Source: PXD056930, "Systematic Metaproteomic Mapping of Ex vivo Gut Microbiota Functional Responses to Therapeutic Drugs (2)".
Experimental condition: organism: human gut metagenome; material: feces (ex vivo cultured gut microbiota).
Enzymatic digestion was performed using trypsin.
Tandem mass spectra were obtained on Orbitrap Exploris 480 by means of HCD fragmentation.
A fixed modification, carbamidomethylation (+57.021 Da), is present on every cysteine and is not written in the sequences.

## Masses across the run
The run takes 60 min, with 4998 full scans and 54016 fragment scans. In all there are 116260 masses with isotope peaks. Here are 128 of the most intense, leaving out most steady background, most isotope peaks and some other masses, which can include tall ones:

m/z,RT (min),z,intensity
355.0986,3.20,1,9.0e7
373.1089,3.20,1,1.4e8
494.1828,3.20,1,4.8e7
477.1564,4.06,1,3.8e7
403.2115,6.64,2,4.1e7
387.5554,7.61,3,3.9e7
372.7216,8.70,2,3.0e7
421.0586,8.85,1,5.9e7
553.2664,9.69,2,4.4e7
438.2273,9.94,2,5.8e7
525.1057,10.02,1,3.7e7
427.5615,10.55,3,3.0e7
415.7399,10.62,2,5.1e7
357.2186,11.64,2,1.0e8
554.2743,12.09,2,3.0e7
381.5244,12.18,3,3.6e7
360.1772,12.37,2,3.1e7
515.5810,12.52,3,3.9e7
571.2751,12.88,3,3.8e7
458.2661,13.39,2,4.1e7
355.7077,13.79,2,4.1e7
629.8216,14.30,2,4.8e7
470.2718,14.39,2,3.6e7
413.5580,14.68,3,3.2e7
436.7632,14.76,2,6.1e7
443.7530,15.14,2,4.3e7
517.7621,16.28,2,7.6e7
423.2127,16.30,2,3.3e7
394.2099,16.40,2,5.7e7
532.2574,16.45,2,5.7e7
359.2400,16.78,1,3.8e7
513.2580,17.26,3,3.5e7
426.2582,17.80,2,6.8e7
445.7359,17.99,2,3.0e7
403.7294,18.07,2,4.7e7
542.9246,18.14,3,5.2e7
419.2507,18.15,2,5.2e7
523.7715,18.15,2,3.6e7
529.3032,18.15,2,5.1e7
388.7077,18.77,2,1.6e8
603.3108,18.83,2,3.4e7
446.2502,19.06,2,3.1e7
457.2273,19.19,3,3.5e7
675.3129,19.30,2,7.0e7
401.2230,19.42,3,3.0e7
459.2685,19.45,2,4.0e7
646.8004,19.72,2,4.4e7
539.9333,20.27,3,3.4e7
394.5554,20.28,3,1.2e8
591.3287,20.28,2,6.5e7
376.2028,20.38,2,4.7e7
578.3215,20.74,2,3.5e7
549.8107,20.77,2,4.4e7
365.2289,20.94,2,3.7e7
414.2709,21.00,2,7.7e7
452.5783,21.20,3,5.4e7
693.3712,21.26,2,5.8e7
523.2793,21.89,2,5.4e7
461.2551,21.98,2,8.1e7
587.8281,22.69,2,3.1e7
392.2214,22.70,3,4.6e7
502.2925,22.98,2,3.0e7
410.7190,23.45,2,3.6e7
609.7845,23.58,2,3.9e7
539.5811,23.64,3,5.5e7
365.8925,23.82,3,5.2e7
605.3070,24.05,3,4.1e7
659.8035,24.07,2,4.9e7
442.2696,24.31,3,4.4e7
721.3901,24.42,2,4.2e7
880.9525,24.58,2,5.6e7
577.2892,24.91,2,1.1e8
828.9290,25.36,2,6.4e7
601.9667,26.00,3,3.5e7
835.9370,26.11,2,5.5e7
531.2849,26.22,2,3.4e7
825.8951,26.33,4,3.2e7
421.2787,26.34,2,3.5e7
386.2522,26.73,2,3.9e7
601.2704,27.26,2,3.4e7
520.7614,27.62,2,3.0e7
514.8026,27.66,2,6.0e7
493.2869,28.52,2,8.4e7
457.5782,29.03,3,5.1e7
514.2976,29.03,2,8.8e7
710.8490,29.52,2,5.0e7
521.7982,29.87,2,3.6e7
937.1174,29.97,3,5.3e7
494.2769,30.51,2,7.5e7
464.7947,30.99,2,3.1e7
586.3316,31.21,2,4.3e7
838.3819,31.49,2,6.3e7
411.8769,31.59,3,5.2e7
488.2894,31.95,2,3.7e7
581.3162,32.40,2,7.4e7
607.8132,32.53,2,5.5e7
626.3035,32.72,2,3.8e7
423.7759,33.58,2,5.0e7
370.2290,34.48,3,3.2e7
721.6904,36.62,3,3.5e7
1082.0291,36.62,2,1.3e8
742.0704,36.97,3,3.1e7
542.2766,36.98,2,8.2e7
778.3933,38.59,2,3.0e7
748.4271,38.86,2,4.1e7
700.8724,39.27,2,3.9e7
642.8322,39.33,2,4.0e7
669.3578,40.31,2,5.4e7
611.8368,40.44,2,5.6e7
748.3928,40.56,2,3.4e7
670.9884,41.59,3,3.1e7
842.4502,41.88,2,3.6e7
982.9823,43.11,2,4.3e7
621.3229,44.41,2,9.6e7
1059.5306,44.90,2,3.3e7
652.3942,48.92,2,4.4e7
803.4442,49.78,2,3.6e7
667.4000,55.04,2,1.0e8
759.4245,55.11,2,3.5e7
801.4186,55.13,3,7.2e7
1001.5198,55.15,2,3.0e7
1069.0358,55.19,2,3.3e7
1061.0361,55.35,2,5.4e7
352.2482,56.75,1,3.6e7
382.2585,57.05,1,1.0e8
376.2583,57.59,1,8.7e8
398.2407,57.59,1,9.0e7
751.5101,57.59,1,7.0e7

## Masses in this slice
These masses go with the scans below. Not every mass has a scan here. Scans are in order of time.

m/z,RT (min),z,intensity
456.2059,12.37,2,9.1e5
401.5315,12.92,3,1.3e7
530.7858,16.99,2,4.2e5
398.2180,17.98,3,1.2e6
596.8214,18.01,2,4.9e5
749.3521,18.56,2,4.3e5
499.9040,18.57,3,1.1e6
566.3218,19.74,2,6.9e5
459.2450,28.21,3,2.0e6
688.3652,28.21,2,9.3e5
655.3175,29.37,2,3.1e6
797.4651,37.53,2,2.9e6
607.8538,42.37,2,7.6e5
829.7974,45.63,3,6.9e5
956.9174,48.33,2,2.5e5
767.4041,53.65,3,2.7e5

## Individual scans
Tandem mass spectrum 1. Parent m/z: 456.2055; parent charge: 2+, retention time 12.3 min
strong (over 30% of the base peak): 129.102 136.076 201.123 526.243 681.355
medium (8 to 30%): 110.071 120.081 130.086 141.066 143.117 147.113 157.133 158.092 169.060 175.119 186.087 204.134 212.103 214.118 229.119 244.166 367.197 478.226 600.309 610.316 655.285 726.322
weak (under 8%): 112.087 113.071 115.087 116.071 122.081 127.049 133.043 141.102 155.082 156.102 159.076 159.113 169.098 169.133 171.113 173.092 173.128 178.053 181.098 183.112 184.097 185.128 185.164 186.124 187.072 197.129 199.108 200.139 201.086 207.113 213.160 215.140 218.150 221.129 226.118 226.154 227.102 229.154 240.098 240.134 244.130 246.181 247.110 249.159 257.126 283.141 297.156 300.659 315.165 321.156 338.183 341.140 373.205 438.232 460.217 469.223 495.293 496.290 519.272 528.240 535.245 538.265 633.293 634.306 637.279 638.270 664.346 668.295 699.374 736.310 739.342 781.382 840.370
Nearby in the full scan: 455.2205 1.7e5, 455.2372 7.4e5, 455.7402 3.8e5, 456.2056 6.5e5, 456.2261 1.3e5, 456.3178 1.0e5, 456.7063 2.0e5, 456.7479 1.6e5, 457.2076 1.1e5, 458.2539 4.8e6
Interpreted peaks: 112.09 is imm(R-NH3); 136.08 is imm(Y); 158.09 is a2; 169.06 is b2-NH3; 175.12 is y1; 186.09 is b2; 240.10 is b3-NH3; 257.13 is b3; 321.16 is y2-NH3; 338.18 is y2; 469.22 is y3; 526.24 is y4; 637.28 is y5-H2O; 655.29 is y5; 726.32 is y6; 840.37 is y7
Top candidate: ANAEGMYR (0.99)

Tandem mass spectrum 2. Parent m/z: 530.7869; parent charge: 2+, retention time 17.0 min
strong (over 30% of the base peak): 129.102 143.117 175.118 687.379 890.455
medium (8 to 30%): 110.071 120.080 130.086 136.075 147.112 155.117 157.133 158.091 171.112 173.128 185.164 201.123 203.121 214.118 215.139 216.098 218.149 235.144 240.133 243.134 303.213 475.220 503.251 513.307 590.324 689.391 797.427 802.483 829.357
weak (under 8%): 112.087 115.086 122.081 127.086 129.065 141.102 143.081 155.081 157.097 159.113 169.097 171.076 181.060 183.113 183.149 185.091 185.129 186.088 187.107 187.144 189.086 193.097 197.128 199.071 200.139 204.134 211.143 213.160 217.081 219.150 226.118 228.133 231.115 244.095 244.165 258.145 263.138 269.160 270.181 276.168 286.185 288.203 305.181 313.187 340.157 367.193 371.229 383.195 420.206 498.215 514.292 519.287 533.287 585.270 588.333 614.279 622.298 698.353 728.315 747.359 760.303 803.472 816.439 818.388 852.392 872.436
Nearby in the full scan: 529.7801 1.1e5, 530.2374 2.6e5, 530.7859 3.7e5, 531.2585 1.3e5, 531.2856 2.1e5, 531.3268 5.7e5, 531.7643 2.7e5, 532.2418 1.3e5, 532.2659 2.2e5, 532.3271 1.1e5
Interpreted peaks: 129.10 is y1-H2O; 130.09 is y1-NH3; 143.12 is a2; 147.11 is y1; 171.11 is b2; 200.14 is a3; 228.13 is b3; 305.18 is y3; 420.21 is y4; 533.29 is y5; 872.44 is y10-H2O; 890.46 is y10
Top candidate: AVGGGSVLDGTK (0.85) or anything else (0.15)

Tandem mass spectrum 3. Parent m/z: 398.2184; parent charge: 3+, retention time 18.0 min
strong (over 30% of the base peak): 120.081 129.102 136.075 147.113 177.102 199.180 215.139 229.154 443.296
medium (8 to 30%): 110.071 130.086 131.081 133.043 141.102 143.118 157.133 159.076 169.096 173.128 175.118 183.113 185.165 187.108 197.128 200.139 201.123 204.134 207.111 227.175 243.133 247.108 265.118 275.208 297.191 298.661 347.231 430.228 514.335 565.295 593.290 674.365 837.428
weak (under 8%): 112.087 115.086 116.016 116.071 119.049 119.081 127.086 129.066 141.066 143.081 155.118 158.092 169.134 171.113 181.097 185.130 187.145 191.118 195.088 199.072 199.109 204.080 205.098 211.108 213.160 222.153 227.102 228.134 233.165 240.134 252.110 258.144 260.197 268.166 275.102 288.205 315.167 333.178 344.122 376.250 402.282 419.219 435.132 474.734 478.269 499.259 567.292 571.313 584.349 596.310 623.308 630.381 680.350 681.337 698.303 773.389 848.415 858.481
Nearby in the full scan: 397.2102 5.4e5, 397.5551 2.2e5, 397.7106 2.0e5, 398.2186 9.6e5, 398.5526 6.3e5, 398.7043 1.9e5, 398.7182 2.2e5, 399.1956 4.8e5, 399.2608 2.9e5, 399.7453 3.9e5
Interpreted peaks: 129.10 is y1-H2O; 130.09 is y1-NH3; 133.04 is imm(C(cam)); 136.08 is imm(Y); 147.11 is y1; 199.18 is a2; 222.15 is y4++; 227.18 is b2; 240.13 is internal APA; 275.21 is y2; 297.19 is internal PAK; 419.22 is y7++; 443.30 is y4; 474.73 is y8-H2O++; 514.34 is y5; 674.37 is y6; 837.43 is y7
Top candidate: LLEYCAPAKK (0.99)

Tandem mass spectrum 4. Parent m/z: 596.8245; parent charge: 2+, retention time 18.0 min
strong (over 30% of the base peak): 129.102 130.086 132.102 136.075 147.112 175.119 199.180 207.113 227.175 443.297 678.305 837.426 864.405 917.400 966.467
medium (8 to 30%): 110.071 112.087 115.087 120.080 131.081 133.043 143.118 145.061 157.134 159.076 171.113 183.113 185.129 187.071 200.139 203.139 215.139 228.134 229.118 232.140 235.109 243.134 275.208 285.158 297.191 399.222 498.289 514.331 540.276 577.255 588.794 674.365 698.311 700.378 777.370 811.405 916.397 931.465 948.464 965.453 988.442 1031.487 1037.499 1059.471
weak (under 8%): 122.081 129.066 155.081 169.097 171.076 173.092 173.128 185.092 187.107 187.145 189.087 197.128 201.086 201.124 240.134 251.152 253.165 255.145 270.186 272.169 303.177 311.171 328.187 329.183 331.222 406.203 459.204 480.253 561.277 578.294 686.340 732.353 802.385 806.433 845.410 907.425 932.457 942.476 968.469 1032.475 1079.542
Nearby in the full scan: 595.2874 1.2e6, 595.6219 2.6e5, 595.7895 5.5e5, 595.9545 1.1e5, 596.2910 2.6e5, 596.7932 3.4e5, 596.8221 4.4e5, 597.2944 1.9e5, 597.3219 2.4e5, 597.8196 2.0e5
Same neutral mass as scan 3, in a different charge state and at about the same time. Recurring here: that scan's b2, y1, y2, y4, y5, y6 and y7.
Interpreted peaks: 129.10 is y1-H2O; 130.09 is y1-NH3; 133.04 is imm(C(cam)); 136.08 is imm(Y); 147.11 is y1; 199.18 is a2; 227.18 is b2; 240.13 is internal APA; 275.21 is y2; 297.19 is internal PAK; 443.30 is y4; 514.33 is y5; 540.28 is y9++; 674.37 is y6; 837.43 is y7; 948.46 is y8-H2O; 966.47 is y8; 1079.54 is y9
Top candidate: LLEYCAPAKK (0.99)

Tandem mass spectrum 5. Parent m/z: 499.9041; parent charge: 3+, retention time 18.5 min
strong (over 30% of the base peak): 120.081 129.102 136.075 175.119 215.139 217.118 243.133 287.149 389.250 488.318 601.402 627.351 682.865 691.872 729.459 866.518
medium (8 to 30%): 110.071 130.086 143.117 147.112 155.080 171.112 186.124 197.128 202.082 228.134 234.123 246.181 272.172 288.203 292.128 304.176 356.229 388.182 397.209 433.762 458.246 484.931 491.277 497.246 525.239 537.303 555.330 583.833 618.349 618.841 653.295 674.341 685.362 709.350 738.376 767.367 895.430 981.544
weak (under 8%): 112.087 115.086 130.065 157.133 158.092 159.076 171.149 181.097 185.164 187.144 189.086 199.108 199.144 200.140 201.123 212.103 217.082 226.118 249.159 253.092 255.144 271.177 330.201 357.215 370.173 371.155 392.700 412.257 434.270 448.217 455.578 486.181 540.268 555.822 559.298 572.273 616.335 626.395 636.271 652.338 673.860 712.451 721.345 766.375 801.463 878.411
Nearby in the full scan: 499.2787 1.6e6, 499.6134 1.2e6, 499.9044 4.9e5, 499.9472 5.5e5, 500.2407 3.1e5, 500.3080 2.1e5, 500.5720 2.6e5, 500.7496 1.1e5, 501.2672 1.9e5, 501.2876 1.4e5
Interpreted peaks: 112.09 is imm(R-NH3); 120.08 is imm(F); 129.10 is y1-H2O; 130.09 is y1-NH3; 136.08 is imm(Y); 147.11 is y1; 246.18 is y2; 287.15 is b2-NH3; 304.18 is b2; 356.23 is y3-H2O; 357.22 is y3-NH3; 458.25 is b4; 537.30 is y4; 559.30 is b5; 709.35 is y6
Top candidate: FRPGTDDGDYQVK (0.90)

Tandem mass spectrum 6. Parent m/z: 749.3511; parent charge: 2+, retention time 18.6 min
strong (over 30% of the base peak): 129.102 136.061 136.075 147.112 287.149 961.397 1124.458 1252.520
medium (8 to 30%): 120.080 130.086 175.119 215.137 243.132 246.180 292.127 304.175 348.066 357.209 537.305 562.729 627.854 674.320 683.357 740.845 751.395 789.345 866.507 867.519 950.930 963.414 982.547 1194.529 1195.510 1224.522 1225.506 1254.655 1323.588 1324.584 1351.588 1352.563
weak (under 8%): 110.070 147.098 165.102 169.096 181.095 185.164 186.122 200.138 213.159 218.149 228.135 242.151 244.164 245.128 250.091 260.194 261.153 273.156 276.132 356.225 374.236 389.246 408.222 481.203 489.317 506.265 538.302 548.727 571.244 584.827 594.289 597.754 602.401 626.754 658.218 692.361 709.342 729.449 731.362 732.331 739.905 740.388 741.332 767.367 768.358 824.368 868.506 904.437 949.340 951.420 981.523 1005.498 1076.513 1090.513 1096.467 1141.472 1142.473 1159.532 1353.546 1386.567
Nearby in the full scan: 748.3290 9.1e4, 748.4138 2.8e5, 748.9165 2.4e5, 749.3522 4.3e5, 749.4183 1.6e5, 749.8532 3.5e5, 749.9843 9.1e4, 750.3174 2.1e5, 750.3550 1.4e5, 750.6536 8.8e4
The same neutral mass as scan 5, at another charge and at about the same time. Recurring here: scan 5's b2, y1, y2, y4 and y6.
Interpreted peaks: 120.08 is imm(F); 129.10 is y1-H2O; 130.09 is y1-NH3; 136.08 is imm(Y); 147.11 is y1; 200.14 is internal QV-CO; 228.14 is internal QV; 246.18 is y2; 287.15 is b2-NH3; 292.13 is internal YQ; 304.18 is b2; 356.23 is y3-H2O; 357.21 is y3-NH3; 374.24 is y3; 481.20 is b9++; 537.31 is y4; 562.73 is b10++; 626.75 is b11++; 674.32 is b6; 709.34 is y6; 740.85 is parent-NH3++; 789.35 is b7; 824.37 is y7; 961.40 is b9; 1096.47 is a10; 1124.46 is b10; 1194.53 is y11; 1224.52 is a11; 1252.52 is b11; 1323.59 is a12; 1324.58 is a12 isotope; 1351.59 is b12
Top candidate: FRPGTDDGDYQVK (0.99)

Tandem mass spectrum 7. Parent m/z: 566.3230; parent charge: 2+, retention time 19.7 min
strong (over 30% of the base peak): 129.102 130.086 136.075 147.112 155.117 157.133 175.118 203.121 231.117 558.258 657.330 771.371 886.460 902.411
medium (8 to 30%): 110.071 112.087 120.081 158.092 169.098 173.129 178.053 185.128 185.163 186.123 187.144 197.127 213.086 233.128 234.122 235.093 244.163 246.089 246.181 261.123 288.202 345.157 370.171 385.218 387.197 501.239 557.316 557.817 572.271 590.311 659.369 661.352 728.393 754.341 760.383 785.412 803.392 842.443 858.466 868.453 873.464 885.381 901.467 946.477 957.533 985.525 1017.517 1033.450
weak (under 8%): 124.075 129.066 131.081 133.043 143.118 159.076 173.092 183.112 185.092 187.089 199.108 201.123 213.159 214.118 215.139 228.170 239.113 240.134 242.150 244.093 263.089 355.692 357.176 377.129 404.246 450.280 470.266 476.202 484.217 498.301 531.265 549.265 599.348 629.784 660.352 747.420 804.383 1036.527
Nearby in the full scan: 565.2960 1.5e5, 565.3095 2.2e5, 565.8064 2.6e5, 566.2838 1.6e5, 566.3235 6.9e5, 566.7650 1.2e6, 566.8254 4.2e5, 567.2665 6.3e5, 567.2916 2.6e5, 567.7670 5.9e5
Interpreted peaks: 112.09 is imm(R-NH3); 129.10 is y1-H2O; 130.09 is y1-NH3; 147.11 is y1; 228.17 is y2-H2O; 246.18 is y2; 355.69 is b6-H2O++; 385.22 is b3; 404.25 is y4; 498.30 is b4; 557.32 is parent-H2O++; 557.82 is parent-H2O++ isotope; 599.35 is b5; 728.39 is b6; 747.42 is y7; 785.41 is b7; 858.47 is a8; 868.45 is b8-H2O; 886.46 is b8; 957.53 is a9; 985.53 is b9
Top candidate: RLDITEGTVK (0.99)
Looks chimeric with: VMMNVGNPDR [z=2] - 175.12 is y1; 231.12 is b2; 387.20 is y3; 501.24 is y4; 558.26 is y5; 657.33 is y6; 771.37 is y7; 902.41 is y8; 1033.45 is y9

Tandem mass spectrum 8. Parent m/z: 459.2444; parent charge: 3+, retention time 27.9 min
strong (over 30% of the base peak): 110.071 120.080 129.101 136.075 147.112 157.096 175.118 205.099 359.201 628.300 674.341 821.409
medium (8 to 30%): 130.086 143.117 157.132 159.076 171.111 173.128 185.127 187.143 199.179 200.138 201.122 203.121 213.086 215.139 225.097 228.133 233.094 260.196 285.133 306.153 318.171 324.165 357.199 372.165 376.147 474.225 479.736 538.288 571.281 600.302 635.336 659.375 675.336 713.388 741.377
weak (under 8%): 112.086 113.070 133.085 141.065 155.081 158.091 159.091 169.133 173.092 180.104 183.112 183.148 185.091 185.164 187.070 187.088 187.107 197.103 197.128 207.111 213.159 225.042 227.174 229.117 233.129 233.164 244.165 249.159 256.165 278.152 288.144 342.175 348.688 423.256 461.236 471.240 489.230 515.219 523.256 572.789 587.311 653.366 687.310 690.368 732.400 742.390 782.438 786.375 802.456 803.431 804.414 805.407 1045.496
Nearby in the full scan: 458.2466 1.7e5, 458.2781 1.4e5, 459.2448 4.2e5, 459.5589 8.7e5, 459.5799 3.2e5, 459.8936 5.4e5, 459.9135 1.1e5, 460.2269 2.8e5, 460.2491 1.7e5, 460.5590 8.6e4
Interpreted peaks: 112.09 is imm(R-NH3); 129.10 is y1-H2O; 130.09 is y1-NH3; 136.08 is imm(Y); 147.11 is y1; 201.12 is a2; 229.12 is b2; 260.20 is y2; 318.17 is y5++; 376.15 is internal PDY; 423.26 is y3; 489.23 is internal LPDY; 538.29 is y4; 571.28 is b5; 628.30 is b6; 635.34 is y5; 821.41 is b8-NH3
Top candidate: LDRGEGLPDYIK (0.99)

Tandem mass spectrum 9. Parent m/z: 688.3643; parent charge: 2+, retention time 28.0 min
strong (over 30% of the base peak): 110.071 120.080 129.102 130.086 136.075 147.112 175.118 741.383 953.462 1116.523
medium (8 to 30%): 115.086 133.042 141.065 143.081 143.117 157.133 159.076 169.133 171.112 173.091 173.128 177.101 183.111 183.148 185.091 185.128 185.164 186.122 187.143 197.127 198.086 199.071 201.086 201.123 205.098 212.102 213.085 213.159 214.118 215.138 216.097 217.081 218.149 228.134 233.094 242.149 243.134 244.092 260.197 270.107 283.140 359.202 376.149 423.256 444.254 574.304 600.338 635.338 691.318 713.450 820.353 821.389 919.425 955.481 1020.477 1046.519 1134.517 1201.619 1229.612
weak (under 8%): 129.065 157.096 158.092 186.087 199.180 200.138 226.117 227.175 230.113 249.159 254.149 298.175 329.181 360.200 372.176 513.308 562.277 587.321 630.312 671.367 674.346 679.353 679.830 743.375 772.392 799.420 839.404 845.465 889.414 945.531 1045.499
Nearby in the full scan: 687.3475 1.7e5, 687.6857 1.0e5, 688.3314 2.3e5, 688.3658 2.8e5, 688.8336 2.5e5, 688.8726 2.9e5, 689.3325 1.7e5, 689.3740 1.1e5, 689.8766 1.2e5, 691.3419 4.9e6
The same neutral mass as scan 8, at another charge and at about the same time. Recurring here: scan 8's y1, y2, y3 and y5.
Interpreted peaks: 129.10 is y1-H2O; 130.09 is y1-NH3; 136.08 is imm(Y); 147.11 is y1; 201.12 is a2; 244.09 is internal GEG; 260.20 is y2; 376.15 is internal PDY; 423.26 is y3; 574.30 is y10++; 635.34 is y5; 679.35 is parent-H2O++; 741.38 is b7; 953.46 is b9; 1116.52 is b10; 1201.62 is a11; 1229.61 is b11
Top candidate: LDRGEGLPDYIK (0.90)

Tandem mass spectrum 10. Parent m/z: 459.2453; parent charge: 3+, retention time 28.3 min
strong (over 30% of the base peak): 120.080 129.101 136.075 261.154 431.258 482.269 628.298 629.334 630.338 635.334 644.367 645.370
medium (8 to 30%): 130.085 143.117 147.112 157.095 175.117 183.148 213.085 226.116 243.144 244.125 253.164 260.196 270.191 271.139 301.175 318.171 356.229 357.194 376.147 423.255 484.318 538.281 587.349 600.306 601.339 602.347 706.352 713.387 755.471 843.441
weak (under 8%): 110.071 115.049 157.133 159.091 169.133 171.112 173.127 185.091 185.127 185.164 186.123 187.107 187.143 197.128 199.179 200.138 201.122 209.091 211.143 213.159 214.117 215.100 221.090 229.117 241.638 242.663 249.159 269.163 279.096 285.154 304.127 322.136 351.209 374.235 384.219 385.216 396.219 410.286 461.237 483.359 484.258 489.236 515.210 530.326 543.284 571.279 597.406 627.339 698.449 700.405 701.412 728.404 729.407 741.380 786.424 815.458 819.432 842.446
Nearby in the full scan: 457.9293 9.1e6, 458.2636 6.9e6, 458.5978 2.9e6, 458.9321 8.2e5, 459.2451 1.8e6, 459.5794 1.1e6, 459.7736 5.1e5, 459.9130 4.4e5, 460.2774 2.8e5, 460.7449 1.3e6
The same neutral mass as scan 9, at another charge and at about the same time. Shared peaks include scan 9's b7, y1, y2, y3 and y5.
Interpreted peaks: 129.10 is y1-H2O; 130.09 is y1-NH3; 136.08 is imm(Y); 147.11 is y1; 201.12 is a2; 229.12 is b2; 260.20 is y2; 318.17 is y5++; 385.22 is b3; 423.26 is y3; 538.28 is y4; 543.28 is a5; 571.28 is b5; 600.31 is a6; 628.30 is b6; 635.33 is y5; 713.39 is a7; 741.38 is b7
Top candidate: LDRGEGLPDYIK (0.99)
Looks chimeric with: IRPDFVGGVGINK [z=3] - 261.15 is y2; 270.19 is b2; 374.24 is y3; 431.26 is y4; 482.27 is b4; 530.33 is y5; 587.35 is y6; 629.33 is b5; 644.37 is y7; 728.40 is b6; 842.45 is b8

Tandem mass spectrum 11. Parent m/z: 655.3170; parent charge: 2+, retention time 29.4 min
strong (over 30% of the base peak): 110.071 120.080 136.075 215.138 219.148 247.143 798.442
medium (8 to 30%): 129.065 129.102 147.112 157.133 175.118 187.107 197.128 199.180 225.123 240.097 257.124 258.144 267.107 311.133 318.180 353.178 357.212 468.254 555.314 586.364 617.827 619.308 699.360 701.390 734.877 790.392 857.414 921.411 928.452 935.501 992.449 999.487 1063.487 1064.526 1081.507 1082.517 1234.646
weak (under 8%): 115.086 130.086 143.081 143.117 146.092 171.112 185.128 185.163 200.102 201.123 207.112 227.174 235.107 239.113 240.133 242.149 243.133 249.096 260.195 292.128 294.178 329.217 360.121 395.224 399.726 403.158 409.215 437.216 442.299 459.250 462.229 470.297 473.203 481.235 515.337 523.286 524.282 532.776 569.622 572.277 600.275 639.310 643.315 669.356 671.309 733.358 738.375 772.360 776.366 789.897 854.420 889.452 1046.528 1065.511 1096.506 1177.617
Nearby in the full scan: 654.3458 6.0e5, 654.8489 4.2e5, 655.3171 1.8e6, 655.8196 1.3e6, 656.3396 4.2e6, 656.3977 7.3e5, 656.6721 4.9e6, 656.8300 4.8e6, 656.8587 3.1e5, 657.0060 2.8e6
Interpreted peaks: 120.08 is imm(F); 129.10 is y1-H2O; 130.09 is y1-NH3; 147.11 is y1; 200.10 is internal AAG; 219.15 is a2; 242.15 is internal VAA; 247.14 is b2; 260.20 is y2; 318.18 is b3; 357.21 is y3-H2O; 360.12 is internal PM[Oxidation]D; 473.20 is internal PM[Oxidation]DL; 555.31 is y5-CH4SO; 619.31 is y5; 669.36 is y6-CH4SO; 733.36 is y6; 857.41 is y8-CH4SO; 921.41 is y8; 928.45 is y9-CH4SO; 992.45 is y9; 999.49 is y10-CH4SO; 1063.49 is y10
Top candidate: FVAAGMNPM[Oxidation]DLK (0.99)

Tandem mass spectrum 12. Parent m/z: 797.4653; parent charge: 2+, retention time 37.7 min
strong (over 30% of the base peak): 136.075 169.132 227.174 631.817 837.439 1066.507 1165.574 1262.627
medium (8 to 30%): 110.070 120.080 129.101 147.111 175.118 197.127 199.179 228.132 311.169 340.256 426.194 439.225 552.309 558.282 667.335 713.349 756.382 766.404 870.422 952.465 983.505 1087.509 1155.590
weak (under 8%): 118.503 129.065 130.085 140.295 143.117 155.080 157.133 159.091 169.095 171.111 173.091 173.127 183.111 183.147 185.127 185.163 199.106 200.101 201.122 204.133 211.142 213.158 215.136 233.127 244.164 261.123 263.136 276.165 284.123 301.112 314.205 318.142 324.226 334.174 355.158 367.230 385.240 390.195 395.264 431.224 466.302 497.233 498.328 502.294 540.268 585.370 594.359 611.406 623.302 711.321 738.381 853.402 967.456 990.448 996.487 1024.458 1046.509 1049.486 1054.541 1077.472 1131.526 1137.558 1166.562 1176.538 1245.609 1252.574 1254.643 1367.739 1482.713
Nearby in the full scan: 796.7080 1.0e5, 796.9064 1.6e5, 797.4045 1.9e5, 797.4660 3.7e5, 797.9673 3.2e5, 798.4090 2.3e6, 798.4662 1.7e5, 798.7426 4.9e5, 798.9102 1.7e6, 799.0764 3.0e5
Interpreted peaks: 129.10 is y1-H2O; 130.09 is y1-NH3; 147.11 is y1; 199.18 is a2; 204.13 is y2; 227.17 is b2; 340.26 is b3; 390.20 is y4; 540.27 is y6-H2O; 558.28 is y6; 611.41 is b6; 756.38 is y8; 853.40 is y9-NH3; 870.42 is y9; 983.51 is y10; 1054.54 is y11; 1155.59 is y12; 1367.74 is y14
Top candidate: LILVTAINPTPAGEGK (0.99)

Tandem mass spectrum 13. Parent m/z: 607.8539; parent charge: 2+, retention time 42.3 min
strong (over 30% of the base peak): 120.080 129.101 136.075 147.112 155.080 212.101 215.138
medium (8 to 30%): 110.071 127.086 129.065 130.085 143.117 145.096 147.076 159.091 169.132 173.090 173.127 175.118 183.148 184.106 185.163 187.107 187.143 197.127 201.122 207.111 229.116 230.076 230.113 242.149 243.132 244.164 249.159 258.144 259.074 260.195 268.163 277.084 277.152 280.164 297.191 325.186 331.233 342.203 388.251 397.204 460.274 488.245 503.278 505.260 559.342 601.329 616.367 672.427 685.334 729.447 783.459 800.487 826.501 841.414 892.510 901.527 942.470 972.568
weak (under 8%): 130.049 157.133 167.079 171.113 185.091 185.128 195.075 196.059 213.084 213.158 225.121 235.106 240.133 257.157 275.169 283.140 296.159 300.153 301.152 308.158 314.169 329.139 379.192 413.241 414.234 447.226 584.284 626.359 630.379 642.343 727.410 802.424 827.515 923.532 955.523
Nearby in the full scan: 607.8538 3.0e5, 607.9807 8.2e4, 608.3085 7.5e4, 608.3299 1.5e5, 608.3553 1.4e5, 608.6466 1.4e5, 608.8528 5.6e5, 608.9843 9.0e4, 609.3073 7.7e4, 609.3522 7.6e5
Interpreted peaks: 129.10 is y1-H2O; 130.09 is y1-NH3; 147.11 is y1; 215.14 is a2; 225.12 is b2-H2O; 243.13 is b2; 260.20 is y2; 296.16 is b3-H2O; 300.15 is internal VEA; 314.17 is b3; 331.23 is y3; 342.20 is internal IVE; 397.20 is b4-H2O; 414.23 is internal IATQ; 460.27 is y4; 559.34 is y5; 672.43 is y6; 783.46 is y7-NH3; 800.49 is y7; 901.53 is y8; 972.57 is y9
Top candidate: EIATQIVEALK (0.99)
Looks chimeric with: PLNYLIDQLK [z=2] - 325.19 is b3; 388.25 is y3; 488.25 is b4; 503.28 is y4; 601.33 is b5; 616.37 is y5; 729.45 is y6; 892.51 is y7

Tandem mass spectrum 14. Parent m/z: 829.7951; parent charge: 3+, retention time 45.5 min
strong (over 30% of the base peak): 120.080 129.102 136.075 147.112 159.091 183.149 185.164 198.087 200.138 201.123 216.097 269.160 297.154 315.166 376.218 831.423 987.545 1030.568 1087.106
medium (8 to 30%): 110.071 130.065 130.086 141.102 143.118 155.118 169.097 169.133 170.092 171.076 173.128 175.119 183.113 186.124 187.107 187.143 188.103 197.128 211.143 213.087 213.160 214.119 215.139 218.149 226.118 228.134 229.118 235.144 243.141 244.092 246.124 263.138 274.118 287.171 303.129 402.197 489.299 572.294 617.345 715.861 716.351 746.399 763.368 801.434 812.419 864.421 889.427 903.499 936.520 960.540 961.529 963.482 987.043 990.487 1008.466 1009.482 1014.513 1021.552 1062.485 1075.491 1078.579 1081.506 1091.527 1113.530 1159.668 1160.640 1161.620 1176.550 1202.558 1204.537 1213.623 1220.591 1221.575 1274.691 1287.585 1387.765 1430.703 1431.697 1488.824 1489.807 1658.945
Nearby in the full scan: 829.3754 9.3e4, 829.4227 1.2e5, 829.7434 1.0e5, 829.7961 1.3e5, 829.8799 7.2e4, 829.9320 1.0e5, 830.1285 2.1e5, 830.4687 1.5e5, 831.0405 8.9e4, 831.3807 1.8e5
Interpreted peaks: no assignments
Top candidate: unassigned

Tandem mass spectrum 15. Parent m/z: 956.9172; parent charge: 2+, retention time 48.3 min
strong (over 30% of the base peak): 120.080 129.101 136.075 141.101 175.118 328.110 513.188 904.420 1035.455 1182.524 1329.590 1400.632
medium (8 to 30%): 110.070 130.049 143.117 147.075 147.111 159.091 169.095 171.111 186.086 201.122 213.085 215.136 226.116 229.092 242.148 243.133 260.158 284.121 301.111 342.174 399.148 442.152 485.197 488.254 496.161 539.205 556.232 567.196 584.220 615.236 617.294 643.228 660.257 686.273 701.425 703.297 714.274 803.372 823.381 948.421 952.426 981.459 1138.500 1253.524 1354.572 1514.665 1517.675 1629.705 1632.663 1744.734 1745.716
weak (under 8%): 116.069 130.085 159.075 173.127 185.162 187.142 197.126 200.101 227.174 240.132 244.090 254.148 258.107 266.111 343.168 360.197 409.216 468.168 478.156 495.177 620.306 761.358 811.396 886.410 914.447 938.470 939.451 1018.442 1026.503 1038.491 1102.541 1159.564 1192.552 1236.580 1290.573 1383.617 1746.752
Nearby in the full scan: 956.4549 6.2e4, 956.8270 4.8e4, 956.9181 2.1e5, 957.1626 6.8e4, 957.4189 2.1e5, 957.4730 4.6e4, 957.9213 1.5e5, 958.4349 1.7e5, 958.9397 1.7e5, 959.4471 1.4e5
Interpreted peaks: 120.08 is imm(F); 141.10 is a2; 159.09 is imm(W); 169.10 is b2; 175.12 is y1; 186.09 is internal NA; 213.09 is internal PD; 258.11 is internal EQ; 266.11 is b3-H2O; 284.12 is b3; 301.11 is internal DNA; 328.11 is internal PDD; 343.17 is y3-NH3; 360.20 is y3; 399.15 is b4; 442.15 is internal PDDN; 485.20 is a5; 488.25 is y4; 495.18 is b5-H2O; 496.16 is b5-NH3; 513.19 is b5; 556.23 is a6; 567.20 is b6-NH3; 584.22 is b6; 617.29 is y5; 660.26 is internal PDDNAF; 714.27 is b7-NH3; 803.37 is y6; 886.41 is y7-H2O; 904.42 is y7; 1018.44 is y8-NH3; 1035.46 is y8; 1182.52 is y9; 1329.59 is y10; 1383.62 is y11-NH3; 1400.63 is y11; 1514.67 is y12; 1629.71 is y13; 1744.73 is y14
Top candidate: APDDNAFFMTWEQNAR (0.99)

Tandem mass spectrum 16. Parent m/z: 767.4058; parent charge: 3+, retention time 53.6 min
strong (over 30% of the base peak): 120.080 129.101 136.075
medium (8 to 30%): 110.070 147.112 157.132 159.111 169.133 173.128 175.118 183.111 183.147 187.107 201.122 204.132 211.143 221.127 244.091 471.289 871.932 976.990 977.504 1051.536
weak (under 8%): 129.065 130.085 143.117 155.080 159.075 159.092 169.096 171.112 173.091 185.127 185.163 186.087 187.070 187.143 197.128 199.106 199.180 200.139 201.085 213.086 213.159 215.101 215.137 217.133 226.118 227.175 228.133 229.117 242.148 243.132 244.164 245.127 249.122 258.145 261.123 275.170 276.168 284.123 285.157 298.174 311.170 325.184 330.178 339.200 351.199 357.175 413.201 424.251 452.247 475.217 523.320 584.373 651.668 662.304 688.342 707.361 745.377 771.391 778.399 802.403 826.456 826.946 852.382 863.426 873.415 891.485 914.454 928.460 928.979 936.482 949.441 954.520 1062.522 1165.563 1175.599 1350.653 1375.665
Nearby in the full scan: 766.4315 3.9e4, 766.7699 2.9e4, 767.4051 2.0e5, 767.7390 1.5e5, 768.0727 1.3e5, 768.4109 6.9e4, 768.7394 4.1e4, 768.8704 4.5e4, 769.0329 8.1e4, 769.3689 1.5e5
Interpreted peaks: 110.07 is imm(H); 120.08 is imm(F); 173.13 is a2; 183.11 is b2-H2O; 187.11 is y2-NH3; 201.12 is b2; 204.13 is y2; 298.17 is internal PLS; 330.18 is b3-H2O; 351.20 is y3; 357.18 is internal ELN; 413.20 is internal PLSD; 651.67 is y18+++; 707.36 is y6; 778.40 is y7; 863.43 is y16-NH3++; 871.93 is y16++; 891.49 is y8; 976.99 is y18++
Top candidate: VTFPLSDVDNAHLLAELNFKG (0.90)

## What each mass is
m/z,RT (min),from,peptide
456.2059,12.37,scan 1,ANAEGMYR
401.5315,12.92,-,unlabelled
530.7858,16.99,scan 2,AVGGGSVLDGTK
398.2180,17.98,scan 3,LLEYCAPAKK
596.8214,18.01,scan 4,LLEYCAPAKK
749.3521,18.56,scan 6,FRPGTDDGDYQVK
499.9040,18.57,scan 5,FRPGTDDGDYQVK
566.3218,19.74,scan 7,RLDITEGTVK
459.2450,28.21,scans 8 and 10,LDRGEGLPDYIK
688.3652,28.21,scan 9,LDRGEGLPDYIK
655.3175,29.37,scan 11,FVAAGMNPM[Oxidation]DLK
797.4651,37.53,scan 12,LILVTAINPTPAGEGK
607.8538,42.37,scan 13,EIATQIVEALK
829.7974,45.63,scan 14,unlabelled
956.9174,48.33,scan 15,APDDNAFFMTWEQNAR
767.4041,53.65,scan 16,VTFPLSDVDNAHLLAELNFKG